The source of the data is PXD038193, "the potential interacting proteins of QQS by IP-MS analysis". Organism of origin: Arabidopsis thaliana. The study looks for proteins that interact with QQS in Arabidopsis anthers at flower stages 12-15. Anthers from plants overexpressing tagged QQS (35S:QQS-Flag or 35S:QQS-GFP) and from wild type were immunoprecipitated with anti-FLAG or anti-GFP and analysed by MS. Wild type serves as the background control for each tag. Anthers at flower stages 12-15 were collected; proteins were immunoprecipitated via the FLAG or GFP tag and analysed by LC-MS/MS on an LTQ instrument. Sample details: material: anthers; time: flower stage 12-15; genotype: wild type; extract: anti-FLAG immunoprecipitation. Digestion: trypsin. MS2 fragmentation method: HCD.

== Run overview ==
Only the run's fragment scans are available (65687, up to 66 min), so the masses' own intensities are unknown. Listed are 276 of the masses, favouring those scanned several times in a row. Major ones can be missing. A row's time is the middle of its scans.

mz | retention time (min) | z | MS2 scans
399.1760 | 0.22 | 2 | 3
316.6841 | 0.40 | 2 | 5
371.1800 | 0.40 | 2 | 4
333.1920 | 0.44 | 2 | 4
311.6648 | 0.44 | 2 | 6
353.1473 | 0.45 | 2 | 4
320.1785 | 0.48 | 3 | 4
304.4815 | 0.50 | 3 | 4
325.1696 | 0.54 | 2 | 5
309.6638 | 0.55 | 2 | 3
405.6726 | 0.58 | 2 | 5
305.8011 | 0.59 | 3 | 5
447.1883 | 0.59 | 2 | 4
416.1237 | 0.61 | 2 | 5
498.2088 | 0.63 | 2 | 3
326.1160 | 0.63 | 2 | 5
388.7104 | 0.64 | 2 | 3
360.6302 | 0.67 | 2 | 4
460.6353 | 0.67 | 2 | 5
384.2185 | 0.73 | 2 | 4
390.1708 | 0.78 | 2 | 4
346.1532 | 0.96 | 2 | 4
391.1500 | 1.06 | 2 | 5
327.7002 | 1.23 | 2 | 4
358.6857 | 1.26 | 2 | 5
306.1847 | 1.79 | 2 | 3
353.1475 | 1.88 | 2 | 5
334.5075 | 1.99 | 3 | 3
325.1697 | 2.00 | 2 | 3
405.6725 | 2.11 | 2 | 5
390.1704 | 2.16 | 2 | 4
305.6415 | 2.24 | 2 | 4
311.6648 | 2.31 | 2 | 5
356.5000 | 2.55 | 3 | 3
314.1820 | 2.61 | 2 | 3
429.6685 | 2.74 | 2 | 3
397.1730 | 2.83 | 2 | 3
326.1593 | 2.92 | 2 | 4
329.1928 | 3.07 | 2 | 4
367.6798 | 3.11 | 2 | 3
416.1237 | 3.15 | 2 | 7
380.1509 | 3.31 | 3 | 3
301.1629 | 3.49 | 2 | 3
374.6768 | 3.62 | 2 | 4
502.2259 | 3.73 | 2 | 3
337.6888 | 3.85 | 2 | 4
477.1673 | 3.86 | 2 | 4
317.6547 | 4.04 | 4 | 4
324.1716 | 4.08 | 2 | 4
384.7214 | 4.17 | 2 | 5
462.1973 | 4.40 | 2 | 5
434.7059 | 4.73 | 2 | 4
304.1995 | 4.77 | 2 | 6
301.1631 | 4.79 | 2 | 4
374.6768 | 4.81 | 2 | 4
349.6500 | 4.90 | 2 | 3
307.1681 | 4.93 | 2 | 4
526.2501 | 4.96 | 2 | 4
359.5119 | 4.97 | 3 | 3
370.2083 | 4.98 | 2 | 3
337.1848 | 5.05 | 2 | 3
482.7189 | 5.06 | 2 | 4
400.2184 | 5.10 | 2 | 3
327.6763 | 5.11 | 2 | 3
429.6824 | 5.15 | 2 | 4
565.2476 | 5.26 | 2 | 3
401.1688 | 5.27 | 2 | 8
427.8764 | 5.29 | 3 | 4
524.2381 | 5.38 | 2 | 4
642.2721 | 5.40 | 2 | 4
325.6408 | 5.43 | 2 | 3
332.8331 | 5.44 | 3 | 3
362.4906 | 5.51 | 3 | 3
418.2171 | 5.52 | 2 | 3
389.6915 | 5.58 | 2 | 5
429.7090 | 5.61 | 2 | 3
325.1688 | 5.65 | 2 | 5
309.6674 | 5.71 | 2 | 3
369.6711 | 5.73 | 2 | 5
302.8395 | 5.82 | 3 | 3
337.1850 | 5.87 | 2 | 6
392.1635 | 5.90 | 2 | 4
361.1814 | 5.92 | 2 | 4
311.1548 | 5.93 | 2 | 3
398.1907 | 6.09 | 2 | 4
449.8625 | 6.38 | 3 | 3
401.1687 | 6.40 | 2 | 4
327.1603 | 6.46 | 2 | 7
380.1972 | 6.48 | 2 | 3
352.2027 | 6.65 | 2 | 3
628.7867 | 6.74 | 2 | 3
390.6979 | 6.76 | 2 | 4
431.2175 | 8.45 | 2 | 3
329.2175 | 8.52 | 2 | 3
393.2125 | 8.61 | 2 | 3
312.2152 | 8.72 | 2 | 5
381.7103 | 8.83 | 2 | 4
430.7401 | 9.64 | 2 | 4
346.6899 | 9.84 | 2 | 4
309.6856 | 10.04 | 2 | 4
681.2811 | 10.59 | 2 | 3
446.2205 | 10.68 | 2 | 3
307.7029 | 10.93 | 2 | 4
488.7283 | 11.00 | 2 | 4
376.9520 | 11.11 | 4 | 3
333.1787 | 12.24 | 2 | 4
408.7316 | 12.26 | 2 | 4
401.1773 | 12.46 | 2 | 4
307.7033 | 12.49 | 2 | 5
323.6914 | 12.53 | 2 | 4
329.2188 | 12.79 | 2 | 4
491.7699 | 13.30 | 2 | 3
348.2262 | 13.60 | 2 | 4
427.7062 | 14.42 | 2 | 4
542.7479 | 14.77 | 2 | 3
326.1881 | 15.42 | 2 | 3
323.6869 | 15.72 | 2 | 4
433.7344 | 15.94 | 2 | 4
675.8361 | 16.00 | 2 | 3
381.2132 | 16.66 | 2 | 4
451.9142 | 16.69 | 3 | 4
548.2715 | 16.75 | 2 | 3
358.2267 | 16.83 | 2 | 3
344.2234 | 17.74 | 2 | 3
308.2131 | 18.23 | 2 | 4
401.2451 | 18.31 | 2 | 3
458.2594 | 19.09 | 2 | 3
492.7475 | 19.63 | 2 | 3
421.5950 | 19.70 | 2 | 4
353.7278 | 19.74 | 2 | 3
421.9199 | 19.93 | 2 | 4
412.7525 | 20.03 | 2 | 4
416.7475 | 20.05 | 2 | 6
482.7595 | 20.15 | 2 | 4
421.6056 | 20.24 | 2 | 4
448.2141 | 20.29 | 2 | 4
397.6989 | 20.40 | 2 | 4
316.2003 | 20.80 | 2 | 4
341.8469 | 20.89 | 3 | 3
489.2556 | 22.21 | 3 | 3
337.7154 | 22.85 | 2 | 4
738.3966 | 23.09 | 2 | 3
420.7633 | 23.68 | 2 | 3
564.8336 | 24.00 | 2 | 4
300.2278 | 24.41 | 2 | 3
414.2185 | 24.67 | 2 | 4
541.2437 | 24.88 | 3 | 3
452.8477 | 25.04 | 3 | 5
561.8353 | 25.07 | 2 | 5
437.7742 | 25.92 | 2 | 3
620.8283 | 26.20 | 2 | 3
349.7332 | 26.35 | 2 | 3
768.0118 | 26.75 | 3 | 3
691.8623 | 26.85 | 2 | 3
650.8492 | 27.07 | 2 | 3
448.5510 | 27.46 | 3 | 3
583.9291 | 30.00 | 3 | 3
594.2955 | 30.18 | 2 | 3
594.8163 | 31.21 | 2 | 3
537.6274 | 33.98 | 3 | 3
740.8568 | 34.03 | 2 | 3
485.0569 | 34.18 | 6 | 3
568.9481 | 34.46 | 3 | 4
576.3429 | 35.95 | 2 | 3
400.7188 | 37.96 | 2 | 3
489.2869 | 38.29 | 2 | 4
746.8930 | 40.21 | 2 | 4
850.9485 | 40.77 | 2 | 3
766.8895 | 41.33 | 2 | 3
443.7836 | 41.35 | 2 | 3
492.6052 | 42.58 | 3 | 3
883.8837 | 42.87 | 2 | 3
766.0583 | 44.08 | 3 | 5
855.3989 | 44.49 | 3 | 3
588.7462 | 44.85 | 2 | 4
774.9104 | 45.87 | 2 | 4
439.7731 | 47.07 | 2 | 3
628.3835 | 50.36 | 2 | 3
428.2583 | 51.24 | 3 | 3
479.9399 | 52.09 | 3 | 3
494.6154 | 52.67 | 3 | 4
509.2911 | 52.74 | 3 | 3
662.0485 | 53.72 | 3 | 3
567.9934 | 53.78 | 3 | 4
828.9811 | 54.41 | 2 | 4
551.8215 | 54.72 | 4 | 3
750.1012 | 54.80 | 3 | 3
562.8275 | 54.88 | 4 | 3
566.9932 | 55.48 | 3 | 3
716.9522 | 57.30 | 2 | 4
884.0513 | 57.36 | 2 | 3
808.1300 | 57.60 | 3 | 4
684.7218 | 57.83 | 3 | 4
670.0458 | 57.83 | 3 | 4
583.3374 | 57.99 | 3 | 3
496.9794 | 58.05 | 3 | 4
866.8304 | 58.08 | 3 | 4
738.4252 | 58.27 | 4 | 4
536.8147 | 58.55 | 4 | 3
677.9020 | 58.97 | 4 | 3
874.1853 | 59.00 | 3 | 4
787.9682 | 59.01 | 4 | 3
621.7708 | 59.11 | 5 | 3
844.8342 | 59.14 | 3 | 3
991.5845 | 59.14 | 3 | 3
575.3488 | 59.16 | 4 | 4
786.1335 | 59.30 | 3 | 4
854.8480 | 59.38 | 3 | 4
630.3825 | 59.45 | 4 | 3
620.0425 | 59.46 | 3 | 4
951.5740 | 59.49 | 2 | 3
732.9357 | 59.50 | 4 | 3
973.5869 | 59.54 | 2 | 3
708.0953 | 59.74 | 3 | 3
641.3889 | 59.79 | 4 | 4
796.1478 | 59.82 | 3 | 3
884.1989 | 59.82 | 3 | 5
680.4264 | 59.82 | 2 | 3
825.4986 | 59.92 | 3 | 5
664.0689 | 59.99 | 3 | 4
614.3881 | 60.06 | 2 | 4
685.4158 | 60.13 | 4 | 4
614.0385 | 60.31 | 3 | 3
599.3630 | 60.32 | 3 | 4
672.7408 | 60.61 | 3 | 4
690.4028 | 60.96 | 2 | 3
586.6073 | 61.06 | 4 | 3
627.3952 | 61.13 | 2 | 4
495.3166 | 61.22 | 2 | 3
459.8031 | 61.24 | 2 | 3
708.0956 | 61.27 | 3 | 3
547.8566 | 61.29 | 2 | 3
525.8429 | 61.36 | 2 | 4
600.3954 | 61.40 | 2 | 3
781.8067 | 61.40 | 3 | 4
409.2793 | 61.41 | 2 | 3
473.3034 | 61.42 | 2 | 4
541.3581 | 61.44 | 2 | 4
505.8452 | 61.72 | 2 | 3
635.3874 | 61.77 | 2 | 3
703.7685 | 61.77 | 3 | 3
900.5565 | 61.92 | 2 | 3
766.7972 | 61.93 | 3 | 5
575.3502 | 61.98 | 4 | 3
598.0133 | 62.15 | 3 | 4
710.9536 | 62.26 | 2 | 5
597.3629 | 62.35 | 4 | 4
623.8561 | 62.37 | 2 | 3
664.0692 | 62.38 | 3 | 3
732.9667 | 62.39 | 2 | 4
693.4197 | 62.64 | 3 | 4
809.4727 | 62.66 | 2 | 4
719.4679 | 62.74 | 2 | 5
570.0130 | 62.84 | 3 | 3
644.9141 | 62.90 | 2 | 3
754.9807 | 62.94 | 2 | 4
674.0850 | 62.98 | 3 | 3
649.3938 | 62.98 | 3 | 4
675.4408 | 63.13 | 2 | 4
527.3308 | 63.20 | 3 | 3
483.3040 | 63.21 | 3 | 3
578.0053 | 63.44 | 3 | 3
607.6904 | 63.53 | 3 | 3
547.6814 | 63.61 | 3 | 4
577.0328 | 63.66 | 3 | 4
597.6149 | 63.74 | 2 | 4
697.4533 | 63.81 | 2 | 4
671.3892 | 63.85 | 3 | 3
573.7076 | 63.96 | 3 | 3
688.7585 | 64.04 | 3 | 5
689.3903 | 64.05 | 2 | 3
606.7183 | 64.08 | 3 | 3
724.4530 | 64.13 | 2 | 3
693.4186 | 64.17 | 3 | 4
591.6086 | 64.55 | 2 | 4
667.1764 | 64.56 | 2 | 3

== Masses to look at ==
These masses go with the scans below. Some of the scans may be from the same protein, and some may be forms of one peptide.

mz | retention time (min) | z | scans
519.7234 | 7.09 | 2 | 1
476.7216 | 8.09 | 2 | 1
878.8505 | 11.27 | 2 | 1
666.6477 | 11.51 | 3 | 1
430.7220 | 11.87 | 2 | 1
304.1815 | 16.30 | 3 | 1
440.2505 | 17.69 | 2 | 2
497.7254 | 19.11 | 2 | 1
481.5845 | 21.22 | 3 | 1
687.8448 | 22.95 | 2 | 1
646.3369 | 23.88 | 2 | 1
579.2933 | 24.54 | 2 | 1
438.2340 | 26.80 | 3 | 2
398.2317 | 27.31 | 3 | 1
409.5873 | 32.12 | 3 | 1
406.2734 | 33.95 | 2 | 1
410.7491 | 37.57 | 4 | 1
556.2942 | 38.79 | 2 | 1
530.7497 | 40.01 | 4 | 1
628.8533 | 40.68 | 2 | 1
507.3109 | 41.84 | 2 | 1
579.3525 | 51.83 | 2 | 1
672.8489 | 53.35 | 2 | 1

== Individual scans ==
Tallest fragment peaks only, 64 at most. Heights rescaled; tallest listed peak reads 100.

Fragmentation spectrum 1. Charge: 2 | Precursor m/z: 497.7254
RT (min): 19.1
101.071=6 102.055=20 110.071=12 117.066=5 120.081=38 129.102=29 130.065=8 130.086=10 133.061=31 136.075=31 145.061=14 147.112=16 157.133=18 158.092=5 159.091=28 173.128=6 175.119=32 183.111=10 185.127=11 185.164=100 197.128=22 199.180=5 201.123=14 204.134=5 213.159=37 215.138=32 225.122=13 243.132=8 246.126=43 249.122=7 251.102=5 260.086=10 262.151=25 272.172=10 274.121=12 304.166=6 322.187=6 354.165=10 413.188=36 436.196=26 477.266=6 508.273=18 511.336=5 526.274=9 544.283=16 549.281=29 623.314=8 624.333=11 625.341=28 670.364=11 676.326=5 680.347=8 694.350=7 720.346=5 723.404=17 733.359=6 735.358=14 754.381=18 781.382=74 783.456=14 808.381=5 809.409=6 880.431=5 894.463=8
Peak identities: 175.12 = y1+ | 436.20 = y3+ | 549.28 = y4+ | 735.36 = y5+ | 145.06 = b2+ | 260.09 = b3+ | 158.09 = y1-NH3+ | 117.07 = a2+ | 159.09 = immonium W
First choice: SGDWIC[Carbamidomethyl]TR [fairly high, 90%]
From: At3g15680 (At3g15680, Q9LW11)

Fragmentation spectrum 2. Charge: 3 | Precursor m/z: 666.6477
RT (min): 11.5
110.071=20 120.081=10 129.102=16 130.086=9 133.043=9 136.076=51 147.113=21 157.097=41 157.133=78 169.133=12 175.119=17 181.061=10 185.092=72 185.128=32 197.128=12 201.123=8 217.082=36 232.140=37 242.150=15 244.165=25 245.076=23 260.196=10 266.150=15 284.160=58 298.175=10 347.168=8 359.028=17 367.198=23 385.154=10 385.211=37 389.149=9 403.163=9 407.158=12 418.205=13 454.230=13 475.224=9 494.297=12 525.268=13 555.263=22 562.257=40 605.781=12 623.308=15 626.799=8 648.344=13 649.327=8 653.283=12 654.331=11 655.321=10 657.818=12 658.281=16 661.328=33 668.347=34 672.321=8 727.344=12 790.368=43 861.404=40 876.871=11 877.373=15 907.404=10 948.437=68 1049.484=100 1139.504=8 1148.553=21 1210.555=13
Peak identities: 175.12 = y1+ | 418.21 = y3+ | 555.26 = y4+ | 654.33 = y5+ | 1210.56 = y10+ | 605.78 = y10++ | 655.32 = y11++ | 727.34 = y13++ | 907.40 = y17++ | 185.13 = b2+ | 242.15 = b3+ | 157.13 = a2+ | 110.07 = immonium H
First choice: ALGSTDGSVANENQVHNER [high, 99%]
From: RNA helicase (AXX17_At4g38160, A0A178US90)

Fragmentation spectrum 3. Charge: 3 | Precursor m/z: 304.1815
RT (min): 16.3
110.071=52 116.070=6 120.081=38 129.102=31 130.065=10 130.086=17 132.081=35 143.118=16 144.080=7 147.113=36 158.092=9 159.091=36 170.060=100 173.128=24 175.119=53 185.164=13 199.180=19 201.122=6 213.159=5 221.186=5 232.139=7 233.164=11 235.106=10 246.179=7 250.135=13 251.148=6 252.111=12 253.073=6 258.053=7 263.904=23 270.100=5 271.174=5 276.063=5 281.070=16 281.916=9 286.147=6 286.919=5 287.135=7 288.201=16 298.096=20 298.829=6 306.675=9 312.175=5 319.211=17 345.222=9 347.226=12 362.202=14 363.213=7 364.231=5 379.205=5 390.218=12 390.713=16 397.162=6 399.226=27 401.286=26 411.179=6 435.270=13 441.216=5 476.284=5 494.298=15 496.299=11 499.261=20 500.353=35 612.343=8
Peak identities: 175.12 = y1+ | 288.20 = y2+ | 401.29 = y3+ | 500.35 = y4+ | 319.21 = y5++ | 399.23 = y6++ | 411.18 = b3+ | 312.18 = b5++ | 158.09 = y1-NH3+ | 271.17 = y2-NH3+ | 390.71 = y6-NH3++ | 397.16 = internal-C[Carbamidomethyl]HV | 110.07 = immonium H
First choice: LC[Carbamidomethyl]HVLLR [high, 99%]
From: RNA helicase (AXX17_At4g38160, A0A178US90)

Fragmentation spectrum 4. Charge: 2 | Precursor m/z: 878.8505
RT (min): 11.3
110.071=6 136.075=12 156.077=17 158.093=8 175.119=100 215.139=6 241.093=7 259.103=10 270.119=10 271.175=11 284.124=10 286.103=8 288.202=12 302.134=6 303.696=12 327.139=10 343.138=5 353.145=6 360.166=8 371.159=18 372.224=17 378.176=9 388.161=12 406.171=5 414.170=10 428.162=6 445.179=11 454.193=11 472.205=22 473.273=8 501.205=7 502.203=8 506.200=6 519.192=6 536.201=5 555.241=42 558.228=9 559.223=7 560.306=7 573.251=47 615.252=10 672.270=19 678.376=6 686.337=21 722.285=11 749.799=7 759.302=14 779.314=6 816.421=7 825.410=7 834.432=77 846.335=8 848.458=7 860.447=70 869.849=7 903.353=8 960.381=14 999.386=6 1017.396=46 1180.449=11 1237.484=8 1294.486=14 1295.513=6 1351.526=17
Peak identities: -
First choice: unassigned

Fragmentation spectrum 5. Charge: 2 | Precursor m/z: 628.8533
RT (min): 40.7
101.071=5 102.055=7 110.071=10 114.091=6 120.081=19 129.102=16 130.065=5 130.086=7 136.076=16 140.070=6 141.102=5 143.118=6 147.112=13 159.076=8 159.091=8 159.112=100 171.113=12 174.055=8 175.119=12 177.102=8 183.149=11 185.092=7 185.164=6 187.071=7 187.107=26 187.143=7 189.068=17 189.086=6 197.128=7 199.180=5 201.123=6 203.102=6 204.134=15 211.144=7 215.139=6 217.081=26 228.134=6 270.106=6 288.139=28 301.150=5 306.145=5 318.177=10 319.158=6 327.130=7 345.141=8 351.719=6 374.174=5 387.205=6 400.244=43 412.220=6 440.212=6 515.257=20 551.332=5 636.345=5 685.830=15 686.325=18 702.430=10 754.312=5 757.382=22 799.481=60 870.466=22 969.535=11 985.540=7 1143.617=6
Peak identities: 175.12 = y1+ | 702.43 = y6+ | 351.72 = y6++ | 799.48 = y7+ | 400.24 = y7++ | 985.54 = y9+ | 1143.62 = y11+ | 171.11 = b2+ | 440.21 = b5-H2O+ | 143.12 = a2+ | 345.14 = internal-GTGE | 102.06 = immonium E | 120.08 = immonium F
First choice: IGTGEPPFVALR [high, 99%]
From: IAA-amino acid hydrolase ILR1-like 1 (ILL1, P54969) (or a close relative)

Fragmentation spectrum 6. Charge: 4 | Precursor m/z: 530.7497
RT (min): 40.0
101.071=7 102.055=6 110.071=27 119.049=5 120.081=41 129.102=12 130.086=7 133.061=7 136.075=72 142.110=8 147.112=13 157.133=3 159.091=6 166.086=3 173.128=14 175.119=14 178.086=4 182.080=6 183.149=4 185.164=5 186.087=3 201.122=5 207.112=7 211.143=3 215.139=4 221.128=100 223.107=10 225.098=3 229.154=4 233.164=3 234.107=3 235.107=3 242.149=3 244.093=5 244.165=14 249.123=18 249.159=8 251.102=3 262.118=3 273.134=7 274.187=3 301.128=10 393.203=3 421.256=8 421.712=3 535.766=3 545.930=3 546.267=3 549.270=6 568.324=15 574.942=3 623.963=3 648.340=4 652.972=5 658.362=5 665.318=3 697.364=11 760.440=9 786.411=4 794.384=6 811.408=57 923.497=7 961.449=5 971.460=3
Peak identities: 147.11 = y1+ | 549.27 = y5+ | 648.34 = y6+ | 393.20 = y7++ | 421.71 = y8++ | 971.46 = y9+ | 535.77 = y10++ | 545.93 = y15+++ | 574.94 = y16+++ | 623.96 = y17+++ | 652.97 = y18+++ | 251.10 = b2+ | 129.10 = y1-H2O+ | 130.09 = y1-NH3+ | 223.11 = a2+ | 242.15 = internal-VAA | 102.06 = immonium E | 110.07 = immonium H | 120.08 = immonium F | 136.08 = immonium Y | 546.27 = y15+++ isotope
First choice: YSFSHVDDVVEGHVAAMEK [high, 99%]
From: RNA helicase (AXX17_At4g38160, A0A178US90)
Probably mixed in: TFNEFFVR [z=2] - 175.12 = y1+ | 249.12 = b2+ | 274.19 = y2+ | 421.26 = y3+ | 568.32 = y4+ | 697.36 = y5+ | 811.41 = y6+

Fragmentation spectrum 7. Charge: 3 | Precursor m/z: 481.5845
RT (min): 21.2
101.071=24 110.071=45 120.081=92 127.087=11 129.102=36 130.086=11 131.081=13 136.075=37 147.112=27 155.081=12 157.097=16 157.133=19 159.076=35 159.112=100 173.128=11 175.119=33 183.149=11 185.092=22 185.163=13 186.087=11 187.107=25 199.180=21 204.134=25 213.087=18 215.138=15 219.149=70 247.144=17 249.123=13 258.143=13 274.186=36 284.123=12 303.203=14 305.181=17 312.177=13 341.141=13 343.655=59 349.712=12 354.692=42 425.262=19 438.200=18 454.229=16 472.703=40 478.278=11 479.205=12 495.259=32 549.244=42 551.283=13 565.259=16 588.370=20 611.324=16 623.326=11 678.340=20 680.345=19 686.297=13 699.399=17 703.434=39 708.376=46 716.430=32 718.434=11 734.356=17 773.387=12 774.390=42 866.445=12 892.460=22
Peak identities: 175.12 = y1+ | 425.26 = y3+ | 611.32 = y5+ | 708.38 = y6+ | 354.69 = y6++ | 892.46 = y8+ | 495.26 = y9++ | 454.23 = b5+ | 551.28 = b6+ | 183.15 = a2+ | 110.07 = immonium H
First choice: LPDAGPPSPADHLR [fairly high, 90%]
From: L-ascorbate peroxidase T, chloroplastic (APXT, Q42593)

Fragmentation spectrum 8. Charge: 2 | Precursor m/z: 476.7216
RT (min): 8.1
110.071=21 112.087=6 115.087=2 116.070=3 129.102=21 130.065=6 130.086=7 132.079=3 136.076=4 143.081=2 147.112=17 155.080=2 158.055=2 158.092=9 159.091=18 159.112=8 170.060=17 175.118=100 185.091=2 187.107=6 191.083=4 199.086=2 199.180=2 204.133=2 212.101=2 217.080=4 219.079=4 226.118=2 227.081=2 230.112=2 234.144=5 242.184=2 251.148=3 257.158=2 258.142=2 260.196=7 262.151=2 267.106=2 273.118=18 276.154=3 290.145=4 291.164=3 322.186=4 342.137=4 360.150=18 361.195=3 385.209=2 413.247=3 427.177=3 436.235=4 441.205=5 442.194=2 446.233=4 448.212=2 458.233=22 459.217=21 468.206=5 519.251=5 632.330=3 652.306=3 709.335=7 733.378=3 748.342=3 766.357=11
Peak identities: 147.11 = y1+ | 234.14 = y2+ | 436.24 = y4+ | 652.31 = y6+ | 709.34 = y7+ | 766.36 = y8+ | 129.10 = y1-H2O+ | 130.09 = y1-NH3+ | 748.34 = y8-H2O+ | 468.21 = precursor-NH3++ | 159.09 = immonium W
First choice: WGGSETTSK [high, 99%]
From: Protein DETOXIFICATION 35 (DTX35, F4JTB3)

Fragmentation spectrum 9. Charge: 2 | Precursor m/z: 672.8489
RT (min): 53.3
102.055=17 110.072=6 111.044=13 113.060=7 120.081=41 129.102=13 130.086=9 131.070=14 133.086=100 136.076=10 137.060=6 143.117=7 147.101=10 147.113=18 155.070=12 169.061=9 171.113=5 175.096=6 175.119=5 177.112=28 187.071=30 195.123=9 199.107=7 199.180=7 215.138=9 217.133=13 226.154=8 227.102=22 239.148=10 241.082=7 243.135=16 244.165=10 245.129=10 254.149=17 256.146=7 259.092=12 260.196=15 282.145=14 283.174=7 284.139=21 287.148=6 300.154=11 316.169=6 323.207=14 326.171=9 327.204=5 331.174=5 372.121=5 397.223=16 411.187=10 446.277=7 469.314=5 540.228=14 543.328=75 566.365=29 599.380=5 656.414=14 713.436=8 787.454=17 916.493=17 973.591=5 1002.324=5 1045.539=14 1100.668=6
Peak identities: 147.11 = y1+ | 260.20 = y2+ | 446.28 = y3+ | 543.33 = y4+ | 656.41 = y5+ | 787.45 = y6+ | 916.49 = y7+ | 1045.54 = y8+ | 187.07 = b2+ | 300.15 = b3+ | 129.10 = y1-H2O+ | 130.09 = y1-NH3+ | 169.06 = b2-H2O+ | 282.15 = b3-H2O+ | 411.19 = b4-H2O+ | 540.23 = b5-H2O+ | 102.06 = a1+ | 397.22 = internal-LPW
First choice: EGLEEMLPWLK [high, 99%]
From: RNA helicase (AXX17_At4g38160, A0A178US90)

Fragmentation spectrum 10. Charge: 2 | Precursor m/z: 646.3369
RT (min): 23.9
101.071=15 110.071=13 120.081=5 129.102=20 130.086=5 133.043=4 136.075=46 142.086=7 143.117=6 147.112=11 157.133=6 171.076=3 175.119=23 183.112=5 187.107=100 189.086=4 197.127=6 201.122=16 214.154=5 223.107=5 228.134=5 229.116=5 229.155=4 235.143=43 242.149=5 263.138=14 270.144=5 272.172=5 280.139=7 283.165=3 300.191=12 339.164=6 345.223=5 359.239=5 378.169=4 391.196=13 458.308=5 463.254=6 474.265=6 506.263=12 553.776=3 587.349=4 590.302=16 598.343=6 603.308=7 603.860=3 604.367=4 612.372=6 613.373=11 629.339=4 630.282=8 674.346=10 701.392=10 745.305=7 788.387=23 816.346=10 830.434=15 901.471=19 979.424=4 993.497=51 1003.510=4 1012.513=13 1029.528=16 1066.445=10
Peak identities: 175.12 = y1+ | 345.22 = y3+ | 474.27 = y4+ | 603.31 = y5+ | 674.35 = y6+ | 788.39 = y7+ | 901.47 = y8+ | 1029.53 = y9+ | 263.14 = b2+ | 391.20 = b3+ | 506.26 = y9-H2O++ | 235.14 = a2+ | 101.07 = immonium Q | 136.08 = immonium Y
First choice: YVQLNAEEAVR [high, 99%]
From: 5-oxoprolinase 1 (OXP1, Q9FIZ7)

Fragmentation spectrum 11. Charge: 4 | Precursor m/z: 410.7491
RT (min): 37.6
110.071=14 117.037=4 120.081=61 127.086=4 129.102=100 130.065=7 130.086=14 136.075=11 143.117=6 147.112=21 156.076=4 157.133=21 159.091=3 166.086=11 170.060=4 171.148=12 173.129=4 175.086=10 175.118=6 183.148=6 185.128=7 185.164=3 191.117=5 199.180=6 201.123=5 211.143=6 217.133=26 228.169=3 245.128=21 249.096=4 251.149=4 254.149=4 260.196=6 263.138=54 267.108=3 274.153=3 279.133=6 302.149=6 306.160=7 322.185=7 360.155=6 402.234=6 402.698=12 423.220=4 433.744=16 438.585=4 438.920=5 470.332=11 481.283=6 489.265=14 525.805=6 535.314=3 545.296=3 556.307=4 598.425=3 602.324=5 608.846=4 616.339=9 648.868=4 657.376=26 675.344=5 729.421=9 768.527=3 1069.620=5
Peak identities: 147.11 = y1+ | 260.20 = y2+ | 470.33 = y4+ | 598.43 = y5+ | 768.53 = y7+ | 1069.62 = y10+ | 535.31 = y10++ | 608.85 = y11++ | 657.38 = y12++ | 438.59 = y12+++ | 481.28 = y13+++ | 129.10 = y1-H2O+ | 130.09 = y1-NH3+ | 648.87 = y12-NH3++ | 171.15 = a2+ | 360.16 = internal-PFD | 120.08 = immonium F | 438.92 = y12+++ isotope
First choice: VVKPFDGEGLKPLLK [high, 99%]
From: 5-oxoprolinase 1 (OXP1, Q9FIZ7)

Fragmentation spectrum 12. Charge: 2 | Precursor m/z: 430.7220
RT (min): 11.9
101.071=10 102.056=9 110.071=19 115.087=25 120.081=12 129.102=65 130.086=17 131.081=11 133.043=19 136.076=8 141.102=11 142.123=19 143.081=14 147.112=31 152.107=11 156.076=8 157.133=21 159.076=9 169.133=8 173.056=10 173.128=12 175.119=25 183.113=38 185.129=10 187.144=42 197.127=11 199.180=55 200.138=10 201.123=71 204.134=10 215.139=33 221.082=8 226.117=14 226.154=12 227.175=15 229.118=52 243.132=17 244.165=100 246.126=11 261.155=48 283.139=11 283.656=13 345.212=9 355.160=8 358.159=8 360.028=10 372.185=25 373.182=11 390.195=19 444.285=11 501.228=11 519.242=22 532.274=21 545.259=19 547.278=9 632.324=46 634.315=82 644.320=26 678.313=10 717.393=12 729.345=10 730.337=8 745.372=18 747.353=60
Peak identities: 147.11 = y1+ | 261.16 = y2+ | 390.20 = y3+ | 519.24 = y4+ | 632.32 = y5+ | 747.35 = y6+ | 229.12 = b2+ | 129.10 = y1-H2O+ | 130.09 = y1-NH3+ | 372.19 = y3-H2O+ | 501.23 = y4-H2O+ | 729.35 = y6-H2O+ | 201.12 = a2+ | 358.16 = internal-DLE | 102.06 = immonium E
First choice: LDLEENK [fairly high, 95%]
From: Small ribosomal subunit protein eS4z (RPS4A, Q93VH9) (or a close relative)

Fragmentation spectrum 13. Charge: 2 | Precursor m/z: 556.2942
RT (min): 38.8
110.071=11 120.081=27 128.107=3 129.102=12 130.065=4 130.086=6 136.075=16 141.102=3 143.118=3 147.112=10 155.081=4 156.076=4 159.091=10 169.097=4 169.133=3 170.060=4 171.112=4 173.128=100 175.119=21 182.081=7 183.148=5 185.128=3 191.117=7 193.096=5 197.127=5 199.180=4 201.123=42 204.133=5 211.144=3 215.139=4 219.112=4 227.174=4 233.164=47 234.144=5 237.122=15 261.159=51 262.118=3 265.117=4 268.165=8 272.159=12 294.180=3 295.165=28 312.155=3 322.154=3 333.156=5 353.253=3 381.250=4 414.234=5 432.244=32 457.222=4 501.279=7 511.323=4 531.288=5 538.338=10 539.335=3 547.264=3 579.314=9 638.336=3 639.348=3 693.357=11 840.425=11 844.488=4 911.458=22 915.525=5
Peak identities: 147.11 = y1+ | 234.14 = y2+ | 432.24 = y4+ | 579.31 = y5+ | 693.36 = y6+ | 840.43 = y7+ | 911.46 = y8+ | 201.12 = b2+ | 272.16 = b3+ | 129.10 = y1-H2O+ | 130.09 = y1-NH3+ | 414.23 = y4-H2O+ | 173.13 = a2+ | 185.13 = internal-LA | 191.12 = internal-AF-CO | 219.11 = internal-AF | 262.12 = internal-FN | 333.16 = internal-AFN | 120.08 = immonium F
First choice: SLAFNFPTSK [high, 99%]
From: Protein DETOXIFICATION 35 (DTX35, F4JTB3)

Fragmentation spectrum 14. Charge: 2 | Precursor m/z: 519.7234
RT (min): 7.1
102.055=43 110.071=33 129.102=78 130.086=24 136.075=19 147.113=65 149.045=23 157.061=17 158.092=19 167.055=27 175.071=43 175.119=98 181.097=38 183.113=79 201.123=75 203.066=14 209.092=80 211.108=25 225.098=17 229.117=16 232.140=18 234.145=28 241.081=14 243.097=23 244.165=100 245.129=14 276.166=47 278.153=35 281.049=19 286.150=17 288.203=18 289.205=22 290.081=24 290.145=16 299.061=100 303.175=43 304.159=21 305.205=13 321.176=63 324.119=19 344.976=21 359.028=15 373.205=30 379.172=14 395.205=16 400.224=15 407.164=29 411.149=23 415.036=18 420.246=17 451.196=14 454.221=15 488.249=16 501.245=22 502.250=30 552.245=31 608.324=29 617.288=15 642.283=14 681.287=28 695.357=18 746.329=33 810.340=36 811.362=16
Peak identities: 175.12 = y1+ | 304.16 = y2+ | 451.20 = y3+ | 552.25 = y4+ | 681.29 = y5+ | 229.12 = b2+ | 158.09 = y1-NH3+ | 286.15 = y2-H2O+ | 488.25 = y4-CH4SO+ | 617.29 = y5-CH4SO+ | 746.33 = y6-CH4SO+ | 211.11 = b2-H2O+ | 102.06 = a1+ | 201.12 = a2+
First choice: EVEETM[Oxidation]ER [high, 99%]
From: Protein DETOXIFICATION 35 (DTX35, F4JTB3)

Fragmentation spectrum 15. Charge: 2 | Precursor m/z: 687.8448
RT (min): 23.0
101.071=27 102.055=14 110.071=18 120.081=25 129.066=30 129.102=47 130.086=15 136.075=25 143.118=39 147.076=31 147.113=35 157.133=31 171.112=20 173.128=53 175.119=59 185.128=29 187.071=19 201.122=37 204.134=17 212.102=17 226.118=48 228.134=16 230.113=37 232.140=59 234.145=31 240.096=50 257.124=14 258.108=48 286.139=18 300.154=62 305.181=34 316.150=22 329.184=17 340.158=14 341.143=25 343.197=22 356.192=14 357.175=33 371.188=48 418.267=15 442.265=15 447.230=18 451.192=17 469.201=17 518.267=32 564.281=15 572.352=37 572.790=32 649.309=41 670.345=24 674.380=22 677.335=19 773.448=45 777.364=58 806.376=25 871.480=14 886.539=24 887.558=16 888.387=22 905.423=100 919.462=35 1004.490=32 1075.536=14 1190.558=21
Peak identities: 175.12 = y1+ | 447.23 = y4+ | 518.27 = y5+ | 649.31 = y6+ | 777.36 = y7+ | 905.42 = y8+ | 1004.49 = y9+ | 1075.54 = y10+ | 1190.56 = y11+ | 185.13 = b2+ | 300.15 = b3+ | 371.19 = b4+ | 316.15 = y6-H2O++ | 888.39 = y8-NH3+ | 157.13 = a2+ | 343.20 = a4+ | 257.12 = internal-ANA | 258.11 = internal-ADA | 286.14 = internal-DAV | 356.19 = internal-VQQ | 357.18 = internal-ADAV | 101.07 = immonium Q
First choice: IADAVQQMANASR [high, 99%]
From: Vacuolar protein sorting-associated protein 35C (VPS35C, A8R7K9)

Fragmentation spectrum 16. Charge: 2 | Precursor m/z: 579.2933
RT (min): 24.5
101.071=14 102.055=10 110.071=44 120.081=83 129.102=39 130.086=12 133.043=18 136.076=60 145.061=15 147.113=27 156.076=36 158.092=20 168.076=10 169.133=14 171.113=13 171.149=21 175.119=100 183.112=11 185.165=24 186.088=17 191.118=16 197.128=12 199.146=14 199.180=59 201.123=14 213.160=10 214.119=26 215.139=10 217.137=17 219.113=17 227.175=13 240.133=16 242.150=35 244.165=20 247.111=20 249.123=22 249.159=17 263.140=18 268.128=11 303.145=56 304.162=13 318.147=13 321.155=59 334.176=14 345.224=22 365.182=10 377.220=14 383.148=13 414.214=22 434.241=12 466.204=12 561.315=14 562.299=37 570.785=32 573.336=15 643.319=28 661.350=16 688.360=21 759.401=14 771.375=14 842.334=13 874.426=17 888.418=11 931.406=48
Peak identities: 175.12 = y1+ | 643.32 = y5+ | 771.38 = y6+ | 931.41 = y7+ | 466.20 = y7++ | 227.18 = b2+ | 158.09 = y1-NH3+ | 199.18 = a2+ | 101.07 = immonium Q | 120.08 = immonium F | 133.04 = immonium C(cam) | 136.08 = immonium Y
First choice: LIC[Carbamidomethyl]QGFYTR [high, 98%]
From: Ubiquitin carboxyl-terminal hydrolase 10 (UBP10, Q9ZSB5) (or a close relative)

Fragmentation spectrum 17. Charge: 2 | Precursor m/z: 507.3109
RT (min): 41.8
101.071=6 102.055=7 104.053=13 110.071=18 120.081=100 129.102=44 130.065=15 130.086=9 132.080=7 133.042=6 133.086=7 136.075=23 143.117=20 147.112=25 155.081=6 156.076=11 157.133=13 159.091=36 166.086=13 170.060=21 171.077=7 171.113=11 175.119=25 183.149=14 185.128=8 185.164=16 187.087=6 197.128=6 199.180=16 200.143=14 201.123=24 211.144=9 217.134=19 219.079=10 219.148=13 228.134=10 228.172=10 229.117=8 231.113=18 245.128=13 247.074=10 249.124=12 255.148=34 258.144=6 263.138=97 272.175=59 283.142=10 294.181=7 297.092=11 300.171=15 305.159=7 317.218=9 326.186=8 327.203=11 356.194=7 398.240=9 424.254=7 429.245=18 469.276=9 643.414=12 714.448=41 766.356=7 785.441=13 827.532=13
Peak identities: 147.11 = y1+ | 317.22 = y3+ | 643.41 = y7+ | 714.45 = y8+ | 827.53 = y9+ | 300.17 = b2+ | 129.10 = y1-H2O+ | 130.09 = y1-NH3+ | 228.17 = y2-H2O+ | 272.18 = a2+ | 327.20 = internal-LAAA | 159.09 = immonium W
First choice: WLAAAIAAVK [high, 99%]
From: Vacuolar protein sorting-associated protein 35C (VPS35C, A8R7K9)

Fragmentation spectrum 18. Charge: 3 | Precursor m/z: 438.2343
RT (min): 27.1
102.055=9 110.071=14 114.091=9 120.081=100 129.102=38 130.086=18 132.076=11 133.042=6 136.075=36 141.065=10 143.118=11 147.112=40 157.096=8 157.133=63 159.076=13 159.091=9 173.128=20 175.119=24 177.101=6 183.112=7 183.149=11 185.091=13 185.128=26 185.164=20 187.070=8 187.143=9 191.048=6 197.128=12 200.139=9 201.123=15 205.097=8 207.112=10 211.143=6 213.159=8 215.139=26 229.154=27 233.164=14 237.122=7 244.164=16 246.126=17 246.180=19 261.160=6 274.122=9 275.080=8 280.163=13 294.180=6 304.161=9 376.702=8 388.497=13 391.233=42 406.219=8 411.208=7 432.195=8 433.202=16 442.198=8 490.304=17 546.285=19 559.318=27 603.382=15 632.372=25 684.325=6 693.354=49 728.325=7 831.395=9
Peak identities: 147.11 = y1+ | 246.18 = y2+ | 684.33 = y6+ | 831.40 = y7+ | 185.13 = b2+ | 129.10 = y1-H2O+ | 130.09 = y1-NH3+ | 229.15 = y2-NH3+ | 157.13 = a2+ | 102.06 = immonium E | 110.07 = immonium H | 120.08 = immonium F
First choice: IAPSIFGHEDVK [fairly high, 90%]
From: DNA replication licensing factor MCM5 (MCM5, O80786)

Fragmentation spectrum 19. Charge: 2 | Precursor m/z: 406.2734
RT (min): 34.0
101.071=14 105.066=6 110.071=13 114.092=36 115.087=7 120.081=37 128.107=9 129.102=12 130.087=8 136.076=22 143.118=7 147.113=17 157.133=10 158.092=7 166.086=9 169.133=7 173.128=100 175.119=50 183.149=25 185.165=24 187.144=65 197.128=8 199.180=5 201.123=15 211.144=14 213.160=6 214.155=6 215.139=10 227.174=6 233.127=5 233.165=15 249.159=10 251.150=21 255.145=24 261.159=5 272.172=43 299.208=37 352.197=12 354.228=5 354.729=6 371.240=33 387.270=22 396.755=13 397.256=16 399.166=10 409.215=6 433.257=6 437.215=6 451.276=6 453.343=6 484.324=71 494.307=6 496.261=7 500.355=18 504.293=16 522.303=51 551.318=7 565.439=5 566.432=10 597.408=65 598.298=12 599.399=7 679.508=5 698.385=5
Peak identities: 175.12 = y1+ | 387.27 = y3+ | 500.36 = y4+ | 597.41 = y5+ | 299.21 = y5++ | 215.14 = b2+ | 158.09 = y1-NH3+ | 197.13 = b2-H2O+ | 187.14 = a2+
First choice: TIPLVLR [medium, 70%] / TLPLVIR [very low, 5%] / TLPLVLR [very low, 5%]
From: CYP705A8 (At2g27000, A0A178W1J9)
Probably mixed in: LHTVAPLLVPR [z=3] - 251.15 = b2+ | 272.17 = y2+ | 352.20 = b3+ | 371.24 = y3+ | 484.32 = y4+ | 522.30 = b5+

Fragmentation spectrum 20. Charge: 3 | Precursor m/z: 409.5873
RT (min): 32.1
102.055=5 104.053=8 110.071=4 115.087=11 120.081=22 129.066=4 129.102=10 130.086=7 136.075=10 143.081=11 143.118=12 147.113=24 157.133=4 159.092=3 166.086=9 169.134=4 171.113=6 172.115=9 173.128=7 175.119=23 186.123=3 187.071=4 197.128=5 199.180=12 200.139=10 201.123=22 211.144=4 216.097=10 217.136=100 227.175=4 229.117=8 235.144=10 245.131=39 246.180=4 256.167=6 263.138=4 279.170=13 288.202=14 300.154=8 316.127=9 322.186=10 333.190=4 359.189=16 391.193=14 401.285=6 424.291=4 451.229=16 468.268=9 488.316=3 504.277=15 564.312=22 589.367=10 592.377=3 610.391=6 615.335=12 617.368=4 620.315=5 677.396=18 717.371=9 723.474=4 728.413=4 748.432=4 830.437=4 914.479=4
Peak identities: 175.12 = y1+ | 391.19 = y3+ | 504.28 = y4+ | 424.29 = b4+ | 610.39 = b6+ | 723.47 = b7+ | 592.38 = b6-H2O+ | 102.06 = immonium E
First choice: KPVVVSILSER [fairly high, 90%]
From: 5-oxoprolinase 1 (OXP1, Q9FIZ7)
Probably mixed in: AALLEFR [z=2] - 143.08 = b2+ | 256.17 = b3+ | 322.19 = y2+ | 451.23 = y3+ | 564.31 = y4+ | 677.40 = y5+ | 748.43 = y6+

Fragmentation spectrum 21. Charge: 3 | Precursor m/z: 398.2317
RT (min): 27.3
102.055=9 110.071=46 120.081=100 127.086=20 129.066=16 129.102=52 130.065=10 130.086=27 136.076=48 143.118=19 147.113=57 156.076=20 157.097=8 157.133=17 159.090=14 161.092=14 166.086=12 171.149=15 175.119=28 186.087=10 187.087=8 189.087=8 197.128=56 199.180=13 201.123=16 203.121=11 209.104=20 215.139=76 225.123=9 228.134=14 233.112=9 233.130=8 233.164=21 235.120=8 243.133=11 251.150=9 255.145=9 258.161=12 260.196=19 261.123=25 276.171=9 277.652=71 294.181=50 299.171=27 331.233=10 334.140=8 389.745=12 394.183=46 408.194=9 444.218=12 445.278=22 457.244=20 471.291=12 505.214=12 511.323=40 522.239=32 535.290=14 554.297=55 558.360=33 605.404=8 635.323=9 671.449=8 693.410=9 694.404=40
Peak identities: 147.11 = y1+ | 260.20 = y2+ | 331.23 = y3+ | 445.28 = y4+ | 558.36 = y5+ | 671.45 = y6+ | 209.10 = b2+ | 394.18 = b4+ | 233.11 = b5++ | 522.24 = b6+ | 635.32 = b7+ | 129.10 = y1-H2O+ | 130.09 = y1-NH3+ | 505.21 = b6-NH3+ | 299.17 = internal-LNA | 110.07 = immonium H
First choice: HAANAGLLNALK [high, 99%]
From: L-ascorbate peroxidase T, chloroplastic (APXT, Q42593)

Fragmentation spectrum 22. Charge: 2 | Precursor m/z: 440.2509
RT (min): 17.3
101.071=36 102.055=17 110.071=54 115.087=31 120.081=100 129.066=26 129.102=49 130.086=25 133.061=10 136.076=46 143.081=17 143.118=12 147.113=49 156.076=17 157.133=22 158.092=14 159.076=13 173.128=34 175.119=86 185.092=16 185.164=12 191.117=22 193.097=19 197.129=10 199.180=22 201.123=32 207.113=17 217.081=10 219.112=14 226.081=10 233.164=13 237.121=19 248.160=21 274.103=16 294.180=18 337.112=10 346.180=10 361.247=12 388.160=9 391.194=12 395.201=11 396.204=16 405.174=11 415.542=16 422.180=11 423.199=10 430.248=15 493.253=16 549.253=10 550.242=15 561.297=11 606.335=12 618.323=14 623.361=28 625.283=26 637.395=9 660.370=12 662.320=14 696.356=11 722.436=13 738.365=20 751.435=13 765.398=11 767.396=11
Peak identities: 147.11 = y1+ | 248.16 = y2+ | 361.25 = y3+ | 637.40 = y5+ | 751.44 = y6+ | 129.07 = b2+ | 129.10 = y1-H2O+ | 130.09 = y1-NH3+ | 226.08 = b3-NH3+ | 388.16 = b4-H2O+ | 101.07 = a2+ | 136.08 = immonium Y
First choice: GANYLITK [high, 98%]
From: 5-oxoprolinase 1 (OXP1, Q9FIZ7)

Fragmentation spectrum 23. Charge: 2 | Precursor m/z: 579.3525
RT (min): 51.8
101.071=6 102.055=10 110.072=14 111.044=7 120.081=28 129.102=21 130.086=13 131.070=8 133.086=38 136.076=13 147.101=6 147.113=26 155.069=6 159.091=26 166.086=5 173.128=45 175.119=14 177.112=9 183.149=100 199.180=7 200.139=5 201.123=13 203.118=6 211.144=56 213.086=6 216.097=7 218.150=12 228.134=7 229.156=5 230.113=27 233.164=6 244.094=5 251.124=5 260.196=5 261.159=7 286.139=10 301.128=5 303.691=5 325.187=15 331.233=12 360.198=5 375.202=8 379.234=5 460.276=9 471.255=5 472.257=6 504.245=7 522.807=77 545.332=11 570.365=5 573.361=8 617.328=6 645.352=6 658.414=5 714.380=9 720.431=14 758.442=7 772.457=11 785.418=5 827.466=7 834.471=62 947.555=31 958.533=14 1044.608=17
Peak identities: 147.11 = y1+ | 218.15 = y2+ | 331.23 = y3+ | 460.28 = y4+ | 573.36 = y5+ | 720.43 = y6+ | 834.47 = y7+ | 947.56 = y8+ | 1044.61 = y9+ | 522.81 = y9++ | 211.14 = b2+ | 827.47 = b7+ | 129.10 = y1-H2O+ | 130.09 = y1-NH3+ | 200.14 = y2-H2O+ | 201.12 = y2-NH3+ | 183.15 = a2+ | 228.13 = internal-IN | 233.16 = internal-FL-CO | 261.16 = internal-FL | 325.19 = internal-PIN | 375.20 = internal-INF | 472.26 = internal-PINF | 504.25 = internal-NFLE | 714.38 = internal-PINFLE | 102.06 = immonium E | 120.08 = immonium F
First choice: IPINFLELAK [high, 99%]
From: IAA-amino acid hydrolase ILR1-like 1 (ILL1, P54969)

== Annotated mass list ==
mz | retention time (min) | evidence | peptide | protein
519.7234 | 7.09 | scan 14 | EVEETM[Oxidation]ER | DTX35
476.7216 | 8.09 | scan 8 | WGGSETTSK | DTX35
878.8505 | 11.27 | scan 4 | unknown | -
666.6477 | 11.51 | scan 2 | ALGSTDGSVANENQVHNER | RNA helicase (A0A178US90)
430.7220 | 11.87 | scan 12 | LDLEENK | RPS4A (or a close relative)
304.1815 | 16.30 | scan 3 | LC[Carbamidomethyl]HVLLR | RNA helicase (A0A178US90)
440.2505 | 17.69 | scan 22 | GANYLITK | OXP1
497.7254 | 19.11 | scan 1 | SGDWIC[Carbamidomethyl]TR | At3g15680 (Q9LW11)
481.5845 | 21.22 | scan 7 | LPDAGPPSPADHLR | APXT
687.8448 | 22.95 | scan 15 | IADAVQQMANASR | VPS35C
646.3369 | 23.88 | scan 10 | YVQLNAEEAVR | OXP1
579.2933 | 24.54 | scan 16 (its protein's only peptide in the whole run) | LIC[Carbamidomethyl]QGFYTR | UBP10 (or a close relative) (rests on one peptide)
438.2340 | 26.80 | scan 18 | IAPSIFGHEDVK | MCM5
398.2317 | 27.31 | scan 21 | HAANAGLLNALK | APXT
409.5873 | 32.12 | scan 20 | KPVVVSILSER | OXP1
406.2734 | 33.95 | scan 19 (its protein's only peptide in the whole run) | TIPLVLR (I or L uncertain) | CYP705A8 (A0A178W1J9) (rests on one peptide)
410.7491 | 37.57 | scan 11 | VVKPFDGEGLKPLLK | OXP1
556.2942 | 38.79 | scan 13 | SLAFNFPTSK | DTX35
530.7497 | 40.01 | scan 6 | YSFSHVDDVVEGHVAAMEK | RNA helicase (A0A178US90)
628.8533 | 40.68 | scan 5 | IGTGEPPFVALR | ILL1 (or a close relative)
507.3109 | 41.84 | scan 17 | WLAAAIAAVK | VPS35C
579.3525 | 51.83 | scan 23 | IPINFLELAK | ILL1
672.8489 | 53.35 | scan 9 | EGLEEMLPWLK | RNA helicase (A0A178US90)

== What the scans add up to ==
- Scans 2, 3, 6 and 9: 4 peptides of RNA helicase (AXX17_At4g38160, A0A178US90). These scans cover residues 579-585, 679-697, 767-785 and 878-888 of its 895 residues.
- Scans 5 and 23: 2 peptides of IAA-amino acid hydrolase ILR1-like 1 (ILL1, P54969). These scans cover residues 33-42 and 98-109 of its 438 residues. 1 of the peptides could also come from a close relative.
- Scans 7 and 21: 2 peptides of L-ascorbate peroxidase T, chloroplastic (APXT, Q42593). These scans cover residues 142-153 and 208-221 of its 426 residues.
- Scans 8, 13 and 14: 3 peptides of Protein DETOXIFICATION 35 (DTX35, F4JTB3). These scans cover residues 167-176, 465-472 and 476-484 of its 488 residues.
- Scans 10, 11, 20 and 22: 4 peptides of 5-oxoprolinase 1 (OXP1, Q9FIZ7). These scans cover residues 167-181, 958-968, 1197-1207 and 1224-1231 of its 1266 residues.
- Scans 15 and 17: 2 peptides of Vacuolar protein sorting-associated protein 35C (VPS35C, A8R7K9). These scans cover residues 9-18 and 691-703 of its 790 residues.